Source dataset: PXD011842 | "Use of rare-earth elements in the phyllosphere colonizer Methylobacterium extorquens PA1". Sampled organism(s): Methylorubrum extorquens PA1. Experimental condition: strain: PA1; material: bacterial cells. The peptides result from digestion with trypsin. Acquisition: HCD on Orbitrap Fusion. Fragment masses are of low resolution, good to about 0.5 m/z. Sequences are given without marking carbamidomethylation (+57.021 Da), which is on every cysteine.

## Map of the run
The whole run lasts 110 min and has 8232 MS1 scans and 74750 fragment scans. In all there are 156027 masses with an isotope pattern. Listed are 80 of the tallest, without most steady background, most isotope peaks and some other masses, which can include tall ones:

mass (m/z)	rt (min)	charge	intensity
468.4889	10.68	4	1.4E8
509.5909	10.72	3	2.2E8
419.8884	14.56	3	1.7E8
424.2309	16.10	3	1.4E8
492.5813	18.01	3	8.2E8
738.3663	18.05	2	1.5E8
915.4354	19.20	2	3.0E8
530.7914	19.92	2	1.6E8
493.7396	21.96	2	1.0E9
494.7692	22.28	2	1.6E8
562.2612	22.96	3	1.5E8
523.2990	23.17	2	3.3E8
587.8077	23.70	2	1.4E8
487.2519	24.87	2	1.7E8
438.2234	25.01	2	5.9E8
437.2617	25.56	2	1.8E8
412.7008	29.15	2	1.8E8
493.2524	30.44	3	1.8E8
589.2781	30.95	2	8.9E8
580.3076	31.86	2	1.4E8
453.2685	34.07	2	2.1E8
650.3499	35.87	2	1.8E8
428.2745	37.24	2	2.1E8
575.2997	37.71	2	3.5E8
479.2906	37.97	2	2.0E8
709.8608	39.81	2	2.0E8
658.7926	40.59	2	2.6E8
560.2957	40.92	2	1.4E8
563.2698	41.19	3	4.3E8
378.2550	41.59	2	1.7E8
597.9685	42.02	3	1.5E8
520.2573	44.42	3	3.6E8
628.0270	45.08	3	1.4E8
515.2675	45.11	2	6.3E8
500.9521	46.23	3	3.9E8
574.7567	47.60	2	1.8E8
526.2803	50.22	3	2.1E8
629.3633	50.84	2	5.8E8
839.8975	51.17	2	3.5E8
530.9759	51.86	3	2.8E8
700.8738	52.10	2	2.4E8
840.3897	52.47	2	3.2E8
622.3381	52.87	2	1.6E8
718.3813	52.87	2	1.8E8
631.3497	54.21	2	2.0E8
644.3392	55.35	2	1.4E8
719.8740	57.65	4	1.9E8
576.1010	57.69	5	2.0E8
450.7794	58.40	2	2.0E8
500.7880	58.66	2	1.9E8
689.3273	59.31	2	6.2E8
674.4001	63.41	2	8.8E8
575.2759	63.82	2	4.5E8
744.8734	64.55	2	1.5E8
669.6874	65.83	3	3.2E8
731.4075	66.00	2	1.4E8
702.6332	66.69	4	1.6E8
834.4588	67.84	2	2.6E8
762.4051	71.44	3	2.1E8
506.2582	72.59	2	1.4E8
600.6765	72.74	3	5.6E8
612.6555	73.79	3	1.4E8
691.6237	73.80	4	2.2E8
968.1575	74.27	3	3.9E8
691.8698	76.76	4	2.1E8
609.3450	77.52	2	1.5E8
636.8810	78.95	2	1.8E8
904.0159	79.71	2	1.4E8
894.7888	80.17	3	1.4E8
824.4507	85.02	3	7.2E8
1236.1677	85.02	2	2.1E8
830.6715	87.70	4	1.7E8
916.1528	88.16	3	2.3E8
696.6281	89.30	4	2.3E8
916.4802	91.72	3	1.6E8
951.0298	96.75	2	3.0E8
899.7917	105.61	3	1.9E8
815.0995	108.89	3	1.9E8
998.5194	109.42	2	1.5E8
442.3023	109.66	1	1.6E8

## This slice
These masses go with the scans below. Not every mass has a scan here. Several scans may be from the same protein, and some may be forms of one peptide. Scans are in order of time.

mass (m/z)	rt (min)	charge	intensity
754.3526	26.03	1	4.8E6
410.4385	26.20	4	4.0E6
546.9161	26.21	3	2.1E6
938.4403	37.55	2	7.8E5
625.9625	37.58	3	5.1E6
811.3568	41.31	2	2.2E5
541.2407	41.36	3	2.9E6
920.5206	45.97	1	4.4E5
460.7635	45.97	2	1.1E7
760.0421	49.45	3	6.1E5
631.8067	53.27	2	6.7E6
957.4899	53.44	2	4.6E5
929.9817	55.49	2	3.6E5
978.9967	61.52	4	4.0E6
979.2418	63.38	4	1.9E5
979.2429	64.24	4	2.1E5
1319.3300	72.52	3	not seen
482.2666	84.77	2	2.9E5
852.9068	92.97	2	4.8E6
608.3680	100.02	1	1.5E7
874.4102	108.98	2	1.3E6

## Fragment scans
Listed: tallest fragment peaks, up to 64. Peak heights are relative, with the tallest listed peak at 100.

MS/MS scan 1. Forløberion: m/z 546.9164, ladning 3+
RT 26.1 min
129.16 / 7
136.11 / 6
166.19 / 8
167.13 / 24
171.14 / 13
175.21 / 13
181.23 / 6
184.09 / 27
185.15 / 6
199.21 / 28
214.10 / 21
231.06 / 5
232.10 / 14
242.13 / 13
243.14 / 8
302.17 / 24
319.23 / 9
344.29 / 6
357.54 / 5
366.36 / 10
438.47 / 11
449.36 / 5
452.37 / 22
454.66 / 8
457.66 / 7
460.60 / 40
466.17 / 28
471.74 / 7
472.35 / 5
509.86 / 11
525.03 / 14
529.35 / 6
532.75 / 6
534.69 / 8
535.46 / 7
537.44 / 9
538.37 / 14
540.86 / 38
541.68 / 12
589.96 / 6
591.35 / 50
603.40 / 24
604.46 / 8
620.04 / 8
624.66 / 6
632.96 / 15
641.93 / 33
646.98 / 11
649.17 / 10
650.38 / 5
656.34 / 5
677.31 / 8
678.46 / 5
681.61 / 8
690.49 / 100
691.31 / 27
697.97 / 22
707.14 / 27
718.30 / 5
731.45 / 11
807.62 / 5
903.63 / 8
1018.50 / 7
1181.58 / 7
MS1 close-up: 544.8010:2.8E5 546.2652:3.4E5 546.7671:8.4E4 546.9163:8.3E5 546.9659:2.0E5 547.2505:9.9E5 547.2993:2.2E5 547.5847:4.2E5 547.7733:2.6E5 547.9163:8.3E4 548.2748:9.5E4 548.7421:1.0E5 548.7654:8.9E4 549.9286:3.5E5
First choice: QMPTYDGDKHFGSR
Conf.: 0.99
Other possibilities: n/a
From: PQQ-dependent aldose sugar dehydrogenase (Asd), signal peptide (yliI, A0A1P8QND1, Methylorubrum extorquens)
What each peak is: y1 = 175.21, y3 = 319.23, y4 = 466.17, y5 = 603.40, y6 = 731.45, y6^2 = 366.36, y8 = 903.63, y8^2 = 452.37, y10 = 1181.58, y10^2 = 591.35, y11^2 = 641.93, y12^2 = 690.49, y4-NH3 = 449.36, y11-H2O^2 = 632.96, y12-H2O^2 = 681.61, b2-H2O = 242.13, b6-H2O = 718.30, a2 = 232.10, y9^2 or b9-H2O^2 = 509.86, parent-H2O^3 = 540.86, immonium Y = 136.11, y5 iso1 = 604.46

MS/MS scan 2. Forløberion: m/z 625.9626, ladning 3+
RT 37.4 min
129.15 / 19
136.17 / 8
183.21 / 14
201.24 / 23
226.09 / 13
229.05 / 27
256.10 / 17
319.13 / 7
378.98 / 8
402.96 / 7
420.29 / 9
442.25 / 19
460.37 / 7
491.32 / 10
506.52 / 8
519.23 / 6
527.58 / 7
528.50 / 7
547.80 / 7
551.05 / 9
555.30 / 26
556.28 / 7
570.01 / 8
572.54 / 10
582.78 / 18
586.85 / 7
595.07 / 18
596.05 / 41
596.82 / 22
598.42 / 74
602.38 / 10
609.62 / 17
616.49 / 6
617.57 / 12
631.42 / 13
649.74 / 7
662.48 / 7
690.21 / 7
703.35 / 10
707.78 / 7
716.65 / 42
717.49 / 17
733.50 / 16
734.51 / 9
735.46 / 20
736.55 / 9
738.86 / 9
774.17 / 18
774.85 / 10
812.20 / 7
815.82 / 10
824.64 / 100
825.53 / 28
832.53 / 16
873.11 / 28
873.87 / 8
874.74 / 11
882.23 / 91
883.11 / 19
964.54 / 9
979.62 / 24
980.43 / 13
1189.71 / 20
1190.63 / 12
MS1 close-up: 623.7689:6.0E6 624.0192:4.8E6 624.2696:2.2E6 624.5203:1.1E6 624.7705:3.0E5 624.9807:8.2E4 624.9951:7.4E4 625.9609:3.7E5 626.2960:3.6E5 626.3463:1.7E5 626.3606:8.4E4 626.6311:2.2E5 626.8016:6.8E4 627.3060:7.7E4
First choice: IDTDGNAPKDNPFTGGEK
Conf.: 0.99
Other possibilities: n/a
From: PQQ-dependent aldose sugar dehydrogenase (Asd), signal peptide (yliI, A0A1P8QND1, Methylorubrum extorquens)
What each peak is: y5 = 491.32, y7 = 735.46, y9 = 964.54, y11 = 1189.71, y14^2 = 716.65, y15^2 = 774.17, y16^2 = 824.64, y17^2 = 882.23, b2 = 229.05, b6 = 616.49, y1-H2O = 129.15, y8-NH3 = 832.53, y17-H2O^2 = 873.11, b6-H2O = 598.42, a2 = 201.24, y7 iso1 = 736.55, y11 iso1 = 1190.63

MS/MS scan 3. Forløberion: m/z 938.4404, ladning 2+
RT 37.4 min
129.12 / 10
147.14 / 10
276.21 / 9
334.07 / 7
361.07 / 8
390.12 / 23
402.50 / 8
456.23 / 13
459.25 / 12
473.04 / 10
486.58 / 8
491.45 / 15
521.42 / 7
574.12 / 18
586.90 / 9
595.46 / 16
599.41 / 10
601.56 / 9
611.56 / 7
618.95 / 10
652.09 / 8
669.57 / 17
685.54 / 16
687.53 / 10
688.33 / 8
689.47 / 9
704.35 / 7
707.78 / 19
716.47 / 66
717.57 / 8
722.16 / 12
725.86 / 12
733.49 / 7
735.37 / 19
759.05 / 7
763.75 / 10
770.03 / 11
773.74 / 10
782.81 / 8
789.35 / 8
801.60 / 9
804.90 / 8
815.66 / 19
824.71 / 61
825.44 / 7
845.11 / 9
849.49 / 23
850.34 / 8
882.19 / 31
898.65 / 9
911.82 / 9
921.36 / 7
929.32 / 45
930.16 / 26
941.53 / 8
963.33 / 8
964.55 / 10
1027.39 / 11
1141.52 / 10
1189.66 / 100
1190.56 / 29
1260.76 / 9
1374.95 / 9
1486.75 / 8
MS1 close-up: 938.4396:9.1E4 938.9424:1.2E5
Same neutral mass as scan 2, in a different charge state and at about the same time. Recurring here: scan 2's y5, y7, y9, y11, y14^2, y16^2 and y17^2.
First choice: IDTDGNAPKDNPFTGGEK
Conf.: 0.99
Other possibilities: n/a
From: PQQ-dependent aldose sugar dehydrogenase (Asd), signal peptide (yliI, A0A1P8QND1, Methylorubrum extorquens)
What each peak is: y1 = 147.14, y2 = 276.21, y4 = 390.12, y5 = 491.45, y7 = 735.37, y8 = 849.49, y9 = 964.55, y11 = 1189.66, y11^2 = 595.46, y12 = 1260.76, y14^2 = 716.47, y16^2 = 824.71, y17^2 = 882.19, b7 = 687.53, b10 = 1027.39, b11 = 1141.52, b14 = 1486.75, y1-H2O = 129.12, b6-NH3 = 599.41, parent-H2O^2 = 929.32, y8 iso1 = 850.34, y11 iso1 = 1190.56

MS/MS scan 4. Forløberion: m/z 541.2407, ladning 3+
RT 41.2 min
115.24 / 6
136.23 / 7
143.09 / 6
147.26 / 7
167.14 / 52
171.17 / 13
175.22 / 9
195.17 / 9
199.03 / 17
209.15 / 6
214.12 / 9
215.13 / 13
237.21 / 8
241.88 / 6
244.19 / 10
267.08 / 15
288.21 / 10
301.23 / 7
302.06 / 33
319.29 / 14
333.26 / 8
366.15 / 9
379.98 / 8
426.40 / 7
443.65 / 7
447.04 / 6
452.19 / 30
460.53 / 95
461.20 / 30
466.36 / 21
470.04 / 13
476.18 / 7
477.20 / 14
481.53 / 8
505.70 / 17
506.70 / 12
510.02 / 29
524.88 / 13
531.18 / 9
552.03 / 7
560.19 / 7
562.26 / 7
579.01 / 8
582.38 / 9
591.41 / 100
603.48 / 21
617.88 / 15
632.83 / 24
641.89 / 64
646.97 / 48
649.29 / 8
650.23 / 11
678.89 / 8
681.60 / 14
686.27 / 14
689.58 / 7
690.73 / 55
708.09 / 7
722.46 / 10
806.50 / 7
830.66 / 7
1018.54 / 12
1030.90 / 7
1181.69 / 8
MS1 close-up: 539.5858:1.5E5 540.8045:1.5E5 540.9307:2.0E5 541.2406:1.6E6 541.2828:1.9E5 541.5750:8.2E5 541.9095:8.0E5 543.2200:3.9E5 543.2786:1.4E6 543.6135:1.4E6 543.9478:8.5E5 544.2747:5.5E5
Relative to scan 1, this peptide measures about 17.03 Da lighter. Shared peaks include scan 1's y3, y4, y5, y8^2, y10, y10^2, y11^2 and y12^2.
First choice: [-17.0265]-QMPTYDGDKHFGSR
Conf.: 0.99
Other possibilities: n/a
From: PQQ-dependent aldose sugar dehydrogenase (Asd), signal peptide (yliI, A0A1P8QND1, Methylorubrum extorquens)
What each peak is: y1 = 175.22, y3 = 319.29, y4 = 466.36, y5 = 603.48, y8^2 = 452.19, y9 = 1018.54, y9^2 = 510.02, y10 = 1181.69, y10^2 = 591.41, y11^2 = 641.89, y12^2 = 690.73, b10^2 = 579.01, y2-H2O = 244.19, y3-H2O = 301.23, y10-H2O^2 = 582.38, y11-H2O^2 = 632.83, b7-H2O^2 = 379.98, a2 = 215.13, immonium Y = 136.23

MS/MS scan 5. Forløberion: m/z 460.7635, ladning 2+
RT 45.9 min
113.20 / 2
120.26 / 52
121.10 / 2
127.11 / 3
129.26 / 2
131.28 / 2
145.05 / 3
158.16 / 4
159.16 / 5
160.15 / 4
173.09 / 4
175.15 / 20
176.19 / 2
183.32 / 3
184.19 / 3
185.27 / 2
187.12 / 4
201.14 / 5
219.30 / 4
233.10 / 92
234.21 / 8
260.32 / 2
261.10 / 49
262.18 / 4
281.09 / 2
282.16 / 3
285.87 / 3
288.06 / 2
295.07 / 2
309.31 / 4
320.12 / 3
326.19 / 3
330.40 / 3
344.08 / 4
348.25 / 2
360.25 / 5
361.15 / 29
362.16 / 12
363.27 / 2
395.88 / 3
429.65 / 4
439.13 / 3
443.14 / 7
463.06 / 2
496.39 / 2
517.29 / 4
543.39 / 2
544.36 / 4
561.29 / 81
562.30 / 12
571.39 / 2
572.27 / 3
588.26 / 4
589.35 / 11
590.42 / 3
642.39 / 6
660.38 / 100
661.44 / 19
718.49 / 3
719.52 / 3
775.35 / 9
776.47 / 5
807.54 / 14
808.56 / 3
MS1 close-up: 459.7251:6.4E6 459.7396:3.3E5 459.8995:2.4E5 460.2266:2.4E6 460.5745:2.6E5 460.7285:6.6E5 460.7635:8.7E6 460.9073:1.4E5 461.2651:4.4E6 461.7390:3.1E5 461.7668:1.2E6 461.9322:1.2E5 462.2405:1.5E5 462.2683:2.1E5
First choice: LFVTVGER
Conf.: 0.98
Other possibilities: n/a
From: PQQ-dependent aldose sugar dehydrogenase (Asd), signal peptide (yliI, A0A1P8QND1, Methylorubrum extorquens)
What each peak is: y1 = 175.15, y3 = 361.15, y5 = 561.29, y6 = 660.38, y7 = 807.54, b2 = 261.10, b3 = 360.25, y1-NH3 = 158.16, y5-NH3 = 544.36, y6-H2O = 642.39, a2 = 233.10, a6 = 589.35, immonium F = 120.26, y5 iso1 = 562.30, y6 iso1 = 661.44, y7 iso1 = 808.56

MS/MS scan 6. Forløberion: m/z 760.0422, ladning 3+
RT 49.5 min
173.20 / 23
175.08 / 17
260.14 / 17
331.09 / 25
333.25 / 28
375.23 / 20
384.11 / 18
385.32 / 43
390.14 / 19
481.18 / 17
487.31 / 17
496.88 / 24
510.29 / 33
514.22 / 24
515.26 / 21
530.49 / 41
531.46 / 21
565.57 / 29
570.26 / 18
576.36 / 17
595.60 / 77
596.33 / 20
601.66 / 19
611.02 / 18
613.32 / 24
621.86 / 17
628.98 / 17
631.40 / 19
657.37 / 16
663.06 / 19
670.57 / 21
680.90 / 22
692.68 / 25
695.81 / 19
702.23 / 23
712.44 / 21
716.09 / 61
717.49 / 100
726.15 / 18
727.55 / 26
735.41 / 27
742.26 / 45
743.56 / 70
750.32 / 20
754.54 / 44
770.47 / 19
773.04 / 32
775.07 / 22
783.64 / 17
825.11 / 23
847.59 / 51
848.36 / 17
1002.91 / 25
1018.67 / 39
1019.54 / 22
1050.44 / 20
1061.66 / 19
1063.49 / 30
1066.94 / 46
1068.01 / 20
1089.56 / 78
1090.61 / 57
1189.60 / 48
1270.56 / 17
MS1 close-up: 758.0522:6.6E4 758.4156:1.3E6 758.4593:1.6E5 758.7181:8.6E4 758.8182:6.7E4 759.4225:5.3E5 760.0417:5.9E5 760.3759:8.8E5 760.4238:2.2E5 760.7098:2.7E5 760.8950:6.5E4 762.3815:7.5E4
Compared with scan 3, the neutral mass is about 402.24 Da heavier. Recurring here: that scan's y4, y7, y11 and y11^2. Shifted by that mass: scan 3's b7 to 1089.56 (b10 here).
First choice: VFRIDTDGNAPKDNPFTGGEK
Conf.: 0.90
Other possibilities: n/a
From: PQQ-dependent aldose sugar dehydrogenase (Asd), signal peptide (yliI, A0A1P8QND1, Methylorubrum extorquens)
What each peak is: y3 = 333.25, y4 = 390.14, y7 = 735.41, y11 = 1189.60, y11^2 = 595.60, b5 = 631.40, b7 = 847.59, b9 = 1018.67, b10 = 1089.56, b20^2 = 1066.94, y12-H2O^2 = 621.86, b3-H2O = 385.32, b5-H2O = 613.32, a3 = 375.23, b9 iso1 = 1019.54, b10 iso1 = 1090.61

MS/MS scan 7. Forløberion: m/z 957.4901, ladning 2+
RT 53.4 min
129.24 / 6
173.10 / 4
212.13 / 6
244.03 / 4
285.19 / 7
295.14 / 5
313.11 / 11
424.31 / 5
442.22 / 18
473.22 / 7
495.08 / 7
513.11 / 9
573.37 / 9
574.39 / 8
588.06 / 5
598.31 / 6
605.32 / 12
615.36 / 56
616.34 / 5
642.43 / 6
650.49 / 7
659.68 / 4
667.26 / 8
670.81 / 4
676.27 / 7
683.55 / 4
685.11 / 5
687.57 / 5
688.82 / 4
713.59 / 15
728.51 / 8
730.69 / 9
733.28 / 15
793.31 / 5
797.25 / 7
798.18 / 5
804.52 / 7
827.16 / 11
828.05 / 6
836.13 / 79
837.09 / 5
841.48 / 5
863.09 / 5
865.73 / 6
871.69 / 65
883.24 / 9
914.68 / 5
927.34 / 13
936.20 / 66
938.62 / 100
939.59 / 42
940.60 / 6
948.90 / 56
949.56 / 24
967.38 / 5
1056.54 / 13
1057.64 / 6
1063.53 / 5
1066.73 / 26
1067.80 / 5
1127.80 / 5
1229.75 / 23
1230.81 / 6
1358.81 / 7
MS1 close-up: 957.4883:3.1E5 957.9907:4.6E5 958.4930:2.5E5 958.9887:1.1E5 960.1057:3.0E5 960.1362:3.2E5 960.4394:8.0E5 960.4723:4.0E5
First choice: [+43.0058]-EAPNTEYKPLLPNQTR
Conf.: 0.85
Other possibilities: n/a
From: PQQ-dependent aldose sugar dehydrogenase (Asd), signal peptide (yliI, A0A1P8QND1, Methylorubrum extorquens)
What each peak is: y5 = 615.36, y6 = 728.51, y7 = 841.48, y8 = 938.62, y9 = 1066.73, y10 = 1229.75, y11 = 1358.81, y12^2 = 730.69, y14^2 = 836.13, y15^2 = 871.69, b1 = 173.10, b2 = 244.03, y5-NH3 = 598.31, y14-H2O^2 = 827.16, b6-H2O = 667.26, b9-NH3 = 1056.54, a3 = 313.11, parent-H2O^2 = 948.90, y5 iso1 = 616.34, y8 iso1 = 939.59, b9-NH3 iso1 = 1057.64, y9 iso1 = 1067.80, y10 iso1 = 1230.81

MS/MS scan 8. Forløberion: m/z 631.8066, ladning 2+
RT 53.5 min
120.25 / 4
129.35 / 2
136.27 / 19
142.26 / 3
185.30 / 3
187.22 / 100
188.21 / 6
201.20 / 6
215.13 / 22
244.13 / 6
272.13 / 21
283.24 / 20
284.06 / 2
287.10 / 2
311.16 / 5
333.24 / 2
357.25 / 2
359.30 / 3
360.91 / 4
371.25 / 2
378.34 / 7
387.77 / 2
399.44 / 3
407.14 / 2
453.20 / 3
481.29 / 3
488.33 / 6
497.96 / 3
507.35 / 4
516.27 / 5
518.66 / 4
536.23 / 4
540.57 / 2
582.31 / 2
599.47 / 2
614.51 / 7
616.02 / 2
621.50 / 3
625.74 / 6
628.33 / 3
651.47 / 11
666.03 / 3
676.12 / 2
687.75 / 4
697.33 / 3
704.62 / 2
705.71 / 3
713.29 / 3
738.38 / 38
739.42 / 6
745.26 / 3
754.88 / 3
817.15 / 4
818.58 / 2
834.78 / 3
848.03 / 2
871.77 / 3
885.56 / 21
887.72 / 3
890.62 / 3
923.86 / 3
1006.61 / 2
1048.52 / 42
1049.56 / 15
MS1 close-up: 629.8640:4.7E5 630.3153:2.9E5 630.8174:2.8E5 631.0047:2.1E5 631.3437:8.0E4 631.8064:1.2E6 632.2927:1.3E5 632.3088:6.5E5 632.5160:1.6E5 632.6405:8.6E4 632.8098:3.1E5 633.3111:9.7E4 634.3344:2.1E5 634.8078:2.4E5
First choice: TIYFSYSEPR
Conf.: 0.99
Other possibilities: n/a
From: PQQ-dependent aldose sugar dehydrogenase (Asd), signal peptide (yliI, A0A1P8QND1, Methylorubrum extorquens)
What each peak is: y2 = 272.13, y4 = 488.33, y5 = 651.47, y6 = 738.38, y7 = 885.56, y8 = 1048.52, b2 = 215.13, b3 = 378.34, b4-H2O = 507.35, a2 = 187.22, immonium F = 120.25, immonium Y = 136.27, y6 iso1 = 739.42, y8 iso1 = 1049.56

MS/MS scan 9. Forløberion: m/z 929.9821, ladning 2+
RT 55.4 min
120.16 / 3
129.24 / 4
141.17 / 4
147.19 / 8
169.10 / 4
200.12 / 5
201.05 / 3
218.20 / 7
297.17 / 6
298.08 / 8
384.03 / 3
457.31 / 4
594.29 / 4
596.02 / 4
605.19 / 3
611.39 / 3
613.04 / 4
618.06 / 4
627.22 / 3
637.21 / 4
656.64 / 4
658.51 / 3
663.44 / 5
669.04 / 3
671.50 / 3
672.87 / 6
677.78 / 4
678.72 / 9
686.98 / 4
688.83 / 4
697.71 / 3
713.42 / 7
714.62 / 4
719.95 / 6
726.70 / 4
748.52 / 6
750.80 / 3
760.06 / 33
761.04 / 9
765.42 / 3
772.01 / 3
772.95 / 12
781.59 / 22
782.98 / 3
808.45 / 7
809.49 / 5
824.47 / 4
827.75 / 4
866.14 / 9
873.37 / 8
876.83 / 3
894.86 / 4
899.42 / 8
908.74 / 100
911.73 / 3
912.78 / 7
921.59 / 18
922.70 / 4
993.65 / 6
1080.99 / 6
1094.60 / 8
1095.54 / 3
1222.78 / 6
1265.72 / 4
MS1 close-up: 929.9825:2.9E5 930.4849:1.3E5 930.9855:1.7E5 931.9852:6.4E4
First choice: unknown

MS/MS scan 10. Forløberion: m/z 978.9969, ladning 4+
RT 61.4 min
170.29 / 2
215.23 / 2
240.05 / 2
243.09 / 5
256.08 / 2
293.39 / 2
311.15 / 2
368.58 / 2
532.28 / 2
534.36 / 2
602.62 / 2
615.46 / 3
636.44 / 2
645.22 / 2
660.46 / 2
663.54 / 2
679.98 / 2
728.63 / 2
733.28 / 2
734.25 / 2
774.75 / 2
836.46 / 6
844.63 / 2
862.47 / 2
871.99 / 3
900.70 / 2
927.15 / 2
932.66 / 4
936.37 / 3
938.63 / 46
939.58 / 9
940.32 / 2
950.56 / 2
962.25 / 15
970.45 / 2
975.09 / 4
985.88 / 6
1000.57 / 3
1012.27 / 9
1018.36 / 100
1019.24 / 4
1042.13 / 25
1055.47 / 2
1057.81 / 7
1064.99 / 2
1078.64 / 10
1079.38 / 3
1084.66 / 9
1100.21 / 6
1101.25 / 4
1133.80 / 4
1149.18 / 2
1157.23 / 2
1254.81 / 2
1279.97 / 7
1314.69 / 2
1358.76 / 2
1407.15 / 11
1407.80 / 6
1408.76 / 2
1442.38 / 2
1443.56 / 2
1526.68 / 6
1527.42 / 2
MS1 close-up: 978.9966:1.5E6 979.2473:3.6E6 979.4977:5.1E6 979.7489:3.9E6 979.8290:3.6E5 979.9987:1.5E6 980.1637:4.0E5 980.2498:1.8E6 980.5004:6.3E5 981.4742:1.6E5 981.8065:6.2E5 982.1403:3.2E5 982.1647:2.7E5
First choice: IEGESFQAPAAPSAGTSIAEKEAPNTEYKPLLPNQTR
Conf.: 0.90
Other possibilities: n/a
From: PQQ-dependent aldose sugar dehydrogenase (Asd), signal peptide (yliI, A0A1P8QND1, Methylorubrum extorquens)
What each peak is: y8 = 938.63, y11^2 = 679.98, y19^2 = 1100.21, y26^2 = 1407.15, y27^3 = 962.25, y28^3 = 985.88, y29^2 = 1526.68, y29^3 = 1018.36, b2 = 243.09, b8 = 862.47, b11-NH3 or y31^3 = 1084.66, y8 iso1 = 939.58

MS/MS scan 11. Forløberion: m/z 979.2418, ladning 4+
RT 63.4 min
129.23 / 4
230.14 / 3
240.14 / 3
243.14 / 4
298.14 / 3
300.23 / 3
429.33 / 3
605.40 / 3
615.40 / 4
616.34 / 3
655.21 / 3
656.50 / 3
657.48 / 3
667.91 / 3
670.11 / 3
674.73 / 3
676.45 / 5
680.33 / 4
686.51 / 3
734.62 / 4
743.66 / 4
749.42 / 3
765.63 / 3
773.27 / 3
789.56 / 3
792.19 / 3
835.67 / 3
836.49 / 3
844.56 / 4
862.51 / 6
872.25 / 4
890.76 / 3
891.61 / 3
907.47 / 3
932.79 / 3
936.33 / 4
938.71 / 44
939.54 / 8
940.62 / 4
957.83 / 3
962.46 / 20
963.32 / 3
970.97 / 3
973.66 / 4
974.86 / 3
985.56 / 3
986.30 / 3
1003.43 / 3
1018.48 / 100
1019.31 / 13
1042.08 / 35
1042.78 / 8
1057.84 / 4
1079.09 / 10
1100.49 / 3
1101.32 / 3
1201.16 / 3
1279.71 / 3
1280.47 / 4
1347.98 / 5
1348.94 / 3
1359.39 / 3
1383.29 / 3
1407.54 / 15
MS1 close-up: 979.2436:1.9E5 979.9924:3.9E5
First choice: IEGESFQAPAAPSAGTSIAEKEAPNTEYKPLLPN[+0.9840]QTR
Conf.: 0.45
Other possibilities: IEGESFQAPAAPSAGTSIAEKEAPN[+0.9840]TEYKPLLPNQTR - 0.15; IEGESFQAPAAPSAGTSIAEKEAPNTEYKPLLPNQ[+0.9840]TR - 0.15
The fragments leave the site open.
From: PQQ-dependent aldose sugar dehydrogenase (Asd), signal peptide (yliI, A0A1P8QND1, Methylorubrum extorquens), if the peptide is right
What each peak is under the best match: y14^2 = 836.49, y23^2 = 1279.71, y26^2 = 1407.54, y26^3 = 938.71, y27^3 = 962.46, y29^3 = 1018.48, y30^3 = 1042.08, b2 = 243.14, b3 = 300.23, b4 = 429.33, b8 = 862.51, b7-H2O = 773.27

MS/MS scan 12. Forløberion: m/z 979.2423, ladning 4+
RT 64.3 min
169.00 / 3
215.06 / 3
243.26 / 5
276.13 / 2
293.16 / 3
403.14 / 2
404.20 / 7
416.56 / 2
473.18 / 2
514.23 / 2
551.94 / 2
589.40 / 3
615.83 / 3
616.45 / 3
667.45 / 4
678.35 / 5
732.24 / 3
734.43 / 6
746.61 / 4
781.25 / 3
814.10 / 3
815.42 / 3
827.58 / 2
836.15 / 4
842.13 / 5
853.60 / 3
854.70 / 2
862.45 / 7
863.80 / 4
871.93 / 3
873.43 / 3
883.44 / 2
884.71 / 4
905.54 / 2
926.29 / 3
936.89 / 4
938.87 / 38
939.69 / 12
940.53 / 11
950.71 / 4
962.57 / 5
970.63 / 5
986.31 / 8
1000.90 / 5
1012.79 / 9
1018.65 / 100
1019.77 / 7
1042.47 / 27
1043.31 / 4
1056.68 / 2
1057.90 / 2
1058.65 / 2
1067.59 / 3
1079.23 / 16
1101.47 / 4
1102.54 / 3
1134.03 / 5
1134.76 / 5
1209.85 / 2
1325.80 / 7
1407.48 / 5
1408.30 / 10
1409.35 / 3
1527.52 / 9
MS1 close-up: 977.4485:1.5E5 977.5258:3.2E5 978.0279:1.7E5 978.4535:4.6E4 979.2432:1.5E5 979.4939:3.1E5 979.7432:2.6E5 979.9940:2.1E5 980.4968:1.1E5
Relative to scan 10, the neutral mass is about 0.98 Da heavier. Shared peaks include scan 10's b2, b8, y26^2 and y29^3.
First choice: IEGESFQAPAAPSAGTSIAEKEAPNTEYKPLLPN[+0.9840]QTR
Conf.: 0.90
Other possibilities: n/a
From: PQQ-dependent aldose sugar dehydrogenase (Asd), signal peptide (yliI, A0A1P8QND1, Methylorubrum extorquens)
What each peak is: y2 = 276.13, y3 = 404.20, y5 = 616.45, y9 = 1067.59, y26^2 = 1407.48, y26^3 = 938.87, y29^3 = 1018.65, b2 = 243.26, b8 = 862.45, b11 = 1101.47, b11 iso1 = 1102.54

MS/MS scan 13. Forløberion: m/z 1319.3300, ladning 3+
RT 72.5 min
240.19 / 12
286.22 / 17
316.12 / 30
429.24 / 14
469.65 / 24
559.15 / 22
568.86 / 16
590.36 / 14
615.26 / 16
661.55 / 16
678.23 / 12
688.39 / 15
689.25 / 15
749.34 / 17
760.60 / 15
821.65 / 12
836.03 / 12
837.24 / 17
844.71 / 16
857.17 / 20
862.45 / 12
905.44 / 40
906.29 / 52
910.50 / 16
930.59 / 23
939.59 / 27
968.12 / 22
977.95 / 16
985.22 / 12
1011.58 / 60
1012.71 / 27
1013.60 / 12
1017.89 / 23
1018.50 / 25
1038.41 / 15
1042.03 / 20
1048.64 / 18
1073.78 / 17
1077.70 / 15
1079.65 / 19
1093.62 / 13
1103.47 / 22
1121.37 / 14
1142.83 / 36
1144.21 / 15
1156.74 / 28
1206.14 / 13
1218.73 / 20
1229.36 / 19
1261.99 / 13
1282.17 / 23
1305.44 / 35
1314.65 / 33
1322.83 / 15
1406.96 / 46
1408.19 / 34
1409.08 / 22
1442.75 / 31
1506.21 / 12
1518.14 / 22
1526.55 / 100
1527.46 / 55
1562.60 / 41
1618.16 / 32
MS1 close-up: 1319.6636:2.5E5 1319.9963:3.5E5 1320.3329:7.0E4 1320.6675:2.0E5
First choice: [+43.0058]-IEGESFQAPAAPSAGTSIAEKEAPNTEYKPLLPNQTR
Conf.: 0.30
Other possibilities: n/a
From: PQQ-dependent aldose sugar dehydrogenase (Asd), signal peptide (yliI, A0A1P8QND1, Methylorubrum extorquens), if the peptide is right
What each peak is: y5 = 615.26, y14^2 = 836.03, y20^2 = 1156.74, y24^2 = 1314.65, y26^2 = 1406.96, y27^2 = 1442.75, y29^2 = 1526.55, b2 = 286.22, b5 = 559.15, b8 = 905.44, y9-H2O = 1048.64, b6-H2O = 688.39, y25^3 or b19-H2O^2 = 906.29

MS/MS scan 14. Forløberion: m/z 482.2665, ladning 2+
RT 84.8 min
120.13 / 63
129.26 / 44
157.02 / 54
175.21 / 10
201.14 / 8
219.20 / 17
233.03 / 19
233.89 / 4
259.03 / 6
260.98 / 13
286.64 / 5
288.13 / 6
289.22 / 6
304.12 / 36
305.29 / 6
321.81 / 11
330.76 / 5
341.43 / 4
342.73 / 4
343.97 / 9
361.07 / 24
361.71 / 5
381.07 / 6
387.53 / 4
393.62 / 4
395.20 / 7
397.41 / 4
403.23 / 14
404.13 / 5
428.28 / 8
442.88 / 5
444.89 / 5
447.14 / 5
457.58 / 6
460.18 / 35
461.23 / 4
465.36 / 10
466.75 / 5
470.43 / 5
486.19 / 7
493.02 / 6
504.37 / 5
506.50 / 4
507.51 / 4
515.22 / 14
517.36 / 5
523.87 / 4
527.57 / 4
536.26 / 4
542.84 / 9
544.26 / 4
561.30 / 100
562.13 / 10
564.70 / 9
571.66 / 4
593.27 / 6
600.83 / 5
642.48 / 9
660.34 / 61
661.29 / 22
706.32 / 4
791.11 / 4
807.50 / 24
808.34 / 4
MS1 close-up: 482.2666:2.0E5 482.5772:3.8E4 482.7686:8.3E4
Against scan 5, the neutral mass is about 43.01 Da heavier. The peaks in common include scan 5's y1, y3, y5, y6 and y7. Shifted by that mass: scan 5's b3 to 403.23.
First choice: [+43.0058]-LFVTVGER
Conf.: 0.90
Other possibilities: n/a
From: PQQ-dependent aldose sugar dehydrogenase (Asd), signal peptide (yliI, A0A1P8QND1, Methylorubrum extorquens)
What each peak is: y1 = 175.21, y3 = 361.07, y4 = 460.18, y5 = 561.30, y6 = 660.34, y7 = 807.50, b1 = 157.02, b3 = 403.23, b4 = 504.37, y5-NH3 = 544.26, y6-H2O^2 = 321.81, b4-H2O = 486.19, a1 = 129.26, y2 or b2 = 304.12, immonium F = 120.13, b3 iso1 = 404.13, y4 iso1 = 461.23, y5 iso1 = 562.13, y6 iso1 = 661.29, y7 iso1 = 808.34

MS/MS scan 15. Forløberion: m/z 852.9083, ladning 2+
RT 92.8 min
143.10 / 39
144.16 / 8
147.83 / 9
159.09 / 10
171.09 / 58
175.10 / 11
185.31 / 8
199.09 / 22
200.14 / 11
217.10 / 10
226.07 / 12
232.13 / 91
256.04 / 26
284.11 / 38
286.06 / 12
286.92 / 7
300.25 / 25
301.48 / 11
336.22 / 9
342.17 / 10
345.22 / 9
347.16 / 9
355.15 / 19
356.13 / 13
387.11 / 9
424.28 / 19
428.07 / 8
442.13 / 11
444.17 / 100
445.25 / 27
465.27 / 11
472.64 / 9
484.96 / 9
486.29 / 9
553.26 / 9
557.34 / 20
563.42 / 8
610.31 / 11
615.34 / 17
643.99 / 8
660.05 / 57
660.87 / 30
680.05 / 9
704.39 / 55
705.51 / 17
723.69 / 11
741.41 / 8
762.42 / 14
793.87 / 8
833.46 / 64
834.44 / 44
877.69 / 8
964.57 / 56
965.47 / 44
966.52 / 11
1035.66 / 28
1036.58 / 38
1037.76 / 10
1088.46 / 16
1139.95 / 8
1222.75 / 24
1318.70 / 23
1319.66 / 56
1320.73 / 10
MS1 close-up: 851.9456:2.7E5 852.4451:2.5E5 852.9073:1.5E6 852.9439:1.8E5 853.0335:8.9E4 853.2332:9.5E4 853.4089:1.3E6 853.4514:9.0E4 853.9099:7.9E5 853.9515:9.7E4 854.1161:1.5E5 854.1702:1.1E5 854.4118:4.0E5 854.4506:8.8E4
First choice: GLESPWAMEFLPDGR
Conf.: 0.99
Other possibilities: n/a
From: PQQ-dependent aldose sugar dehydrogenase (Asd), signal peptide (yliI, A0A1P8QND1, Methylorubrum extorquens)
What each peak is: y1 = 175.10, y2 = 232.13, y3 = 347.16, y4 = 444.17, y5 = 557.34, y6 = 704.39, y7 = 833.46, y8 = 964.57, y9 = 1035.66, y11 = 1318.70, y11^2 = 660.05, b2 = 171.09, b3 = 300.25, b4 = 387.11, b7 = 741.41, a2 = 143.10, immonium W = 159.09, y4 iso1 = 445.25, y6 iso1 = 705.51, y7 iso1 = 834.44, y8 iso1 = 965.47

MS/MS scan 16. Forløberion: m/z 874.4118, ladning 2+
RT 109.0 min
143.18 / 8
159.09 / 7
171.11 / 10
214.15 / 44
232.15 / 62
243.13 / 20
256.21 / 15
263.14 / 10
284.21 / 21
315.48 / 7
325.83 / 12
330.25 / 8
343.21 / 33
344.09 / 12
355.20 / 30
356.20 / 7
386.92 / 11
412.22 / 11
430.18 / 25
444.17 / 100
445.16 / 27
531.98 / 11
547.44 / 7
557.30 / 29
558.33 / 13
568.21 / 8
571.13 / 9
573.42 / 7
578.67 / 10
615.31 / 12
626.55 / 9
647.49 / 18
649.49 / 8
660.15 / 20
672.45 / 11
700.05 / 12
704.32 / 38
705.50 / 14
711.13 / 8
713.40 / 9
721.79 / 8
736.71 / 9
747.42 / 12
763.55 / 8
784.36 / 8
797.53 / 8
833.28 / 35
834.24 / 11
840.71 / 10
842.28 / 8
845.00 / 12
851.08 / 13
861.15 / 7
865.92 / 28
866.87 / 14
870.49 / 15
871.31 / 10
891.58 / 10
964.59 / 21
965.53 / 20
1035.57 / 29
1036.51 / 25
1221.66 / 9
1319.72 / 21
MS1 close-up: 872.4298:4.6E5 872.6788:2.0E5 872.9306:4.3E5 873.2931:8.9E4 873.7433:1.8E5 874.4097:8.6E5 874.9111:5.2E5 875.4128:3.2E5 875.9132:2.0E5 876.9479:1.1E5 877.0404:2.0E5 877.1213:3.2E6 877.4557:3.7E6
Compared with scan 15, this peptide measures about 43.01 Da heavier. Recurring here: scan 15's y2, y4, y5, y6, y7, y8 and y9. Moved by the same mass: scan 15's b2 to 214.15, b3 to 343.21, b4 to 430.18, b7 to 784.36.
First choice: [+43.0058]-GLESPWAMEFLPDGR
Conf.: 0.85
Other possibilities: n/a
From: PQQ-dependent aldose sugar dehydrogenase (Asd), signal peptide (yliI, A0A1P8QND1, Methylorubrum extorquens)
What each peak is: y2 = 232.15, y4 = 444.17, y5 = 557.30, y6 = 704.32, y7 = 833.28, y8 = 964.59, y9 = 1035.57, y10 = 1221.66, b2 = 214.15, b3 = 343.21, b4 = 430.18, b6 = 713.40, b7 = 784.36, b4-H2O = 412.22, immonium W = 159.09, y4 iso1 = 445.16, y5 iso1 = 558.33, y6 iso1 = 705.50, y7 iso1 = 834.24

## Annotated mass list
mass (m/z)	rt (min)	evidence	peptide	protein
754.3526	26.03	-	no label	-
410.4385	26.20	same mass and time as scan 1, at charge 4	QMPTYDGDKHFGSR	yliI
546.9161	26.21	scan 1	QMPTYDGDKHFGSR	yliI
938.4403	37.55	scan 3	IDTDGNAPKDNPFTGGEK	yliI
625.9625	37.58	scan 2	IDTDGNAPKDNPFTGGEK	yliI
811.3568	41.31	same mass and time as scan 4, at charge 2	[-17.0265]-QMPTYDGDKHFGSR	yliI
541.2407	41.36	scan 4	[-17.0265]-QMPTYDGDKHFGSR	yliI
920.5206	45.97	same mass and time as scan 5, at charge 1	LFVTVGER	yliI
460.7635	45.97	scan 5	LFVTVGER	yliI
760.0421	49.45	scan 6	VFRIDTDGNAPKDNPFTGGEK	yliI
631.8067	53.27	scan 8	TIYFSYSEPR	yliI
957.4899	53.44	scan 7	[+43.0058]-EAPNTEYKPLLPNQTR	yliI
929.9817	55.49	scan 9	no label	-
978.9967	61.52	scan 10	IEGESFQAPAAPSAGTSIAEKEAPNTEYKPLLPNQTR	yliI
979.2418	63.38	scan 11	IEGESFQAPAAPSAGTSIAEKEAPNTEYKPLLPN[+0.9840]QTR (only a guess)	yliI, if the peptide is right
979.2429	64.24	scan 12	IEGESFQAPAAPSAGTSIAEKEAPNTEYKPLLPN[+0.9840]QTR	yliI
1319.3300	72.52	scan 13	[+43.0058]-IEGESFQAPAAPSAGTSIAEKEAPNTEYKPLLPNQTR (only a guess)	yliI, if the peptide is right
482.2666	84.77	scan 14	[+43.0058]-LFVTVGER	yliI
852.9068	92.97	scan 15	GLESPWAMEFLPDGR	yliI
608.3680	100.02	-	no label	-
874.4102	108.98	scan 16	[+43.0058]-GLESPWAMEFLPDGR	yliI

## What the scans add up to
- Scans 1, 2, 3, 4, 5, 6, 7, 8, 10, 12, 14, 15 and 16: 8 peptides of PQQ-dependent aldose sugar dehydrogenase (Asd), signal peptide (yliI, A0A1P8QND1, Methylorubrum extorquens). These scans cover residues 36-72, 90-104, 155-164, 195-208, 217-224 and 243-263 of its 428 residues. Scans 11 and 13 may belong here too.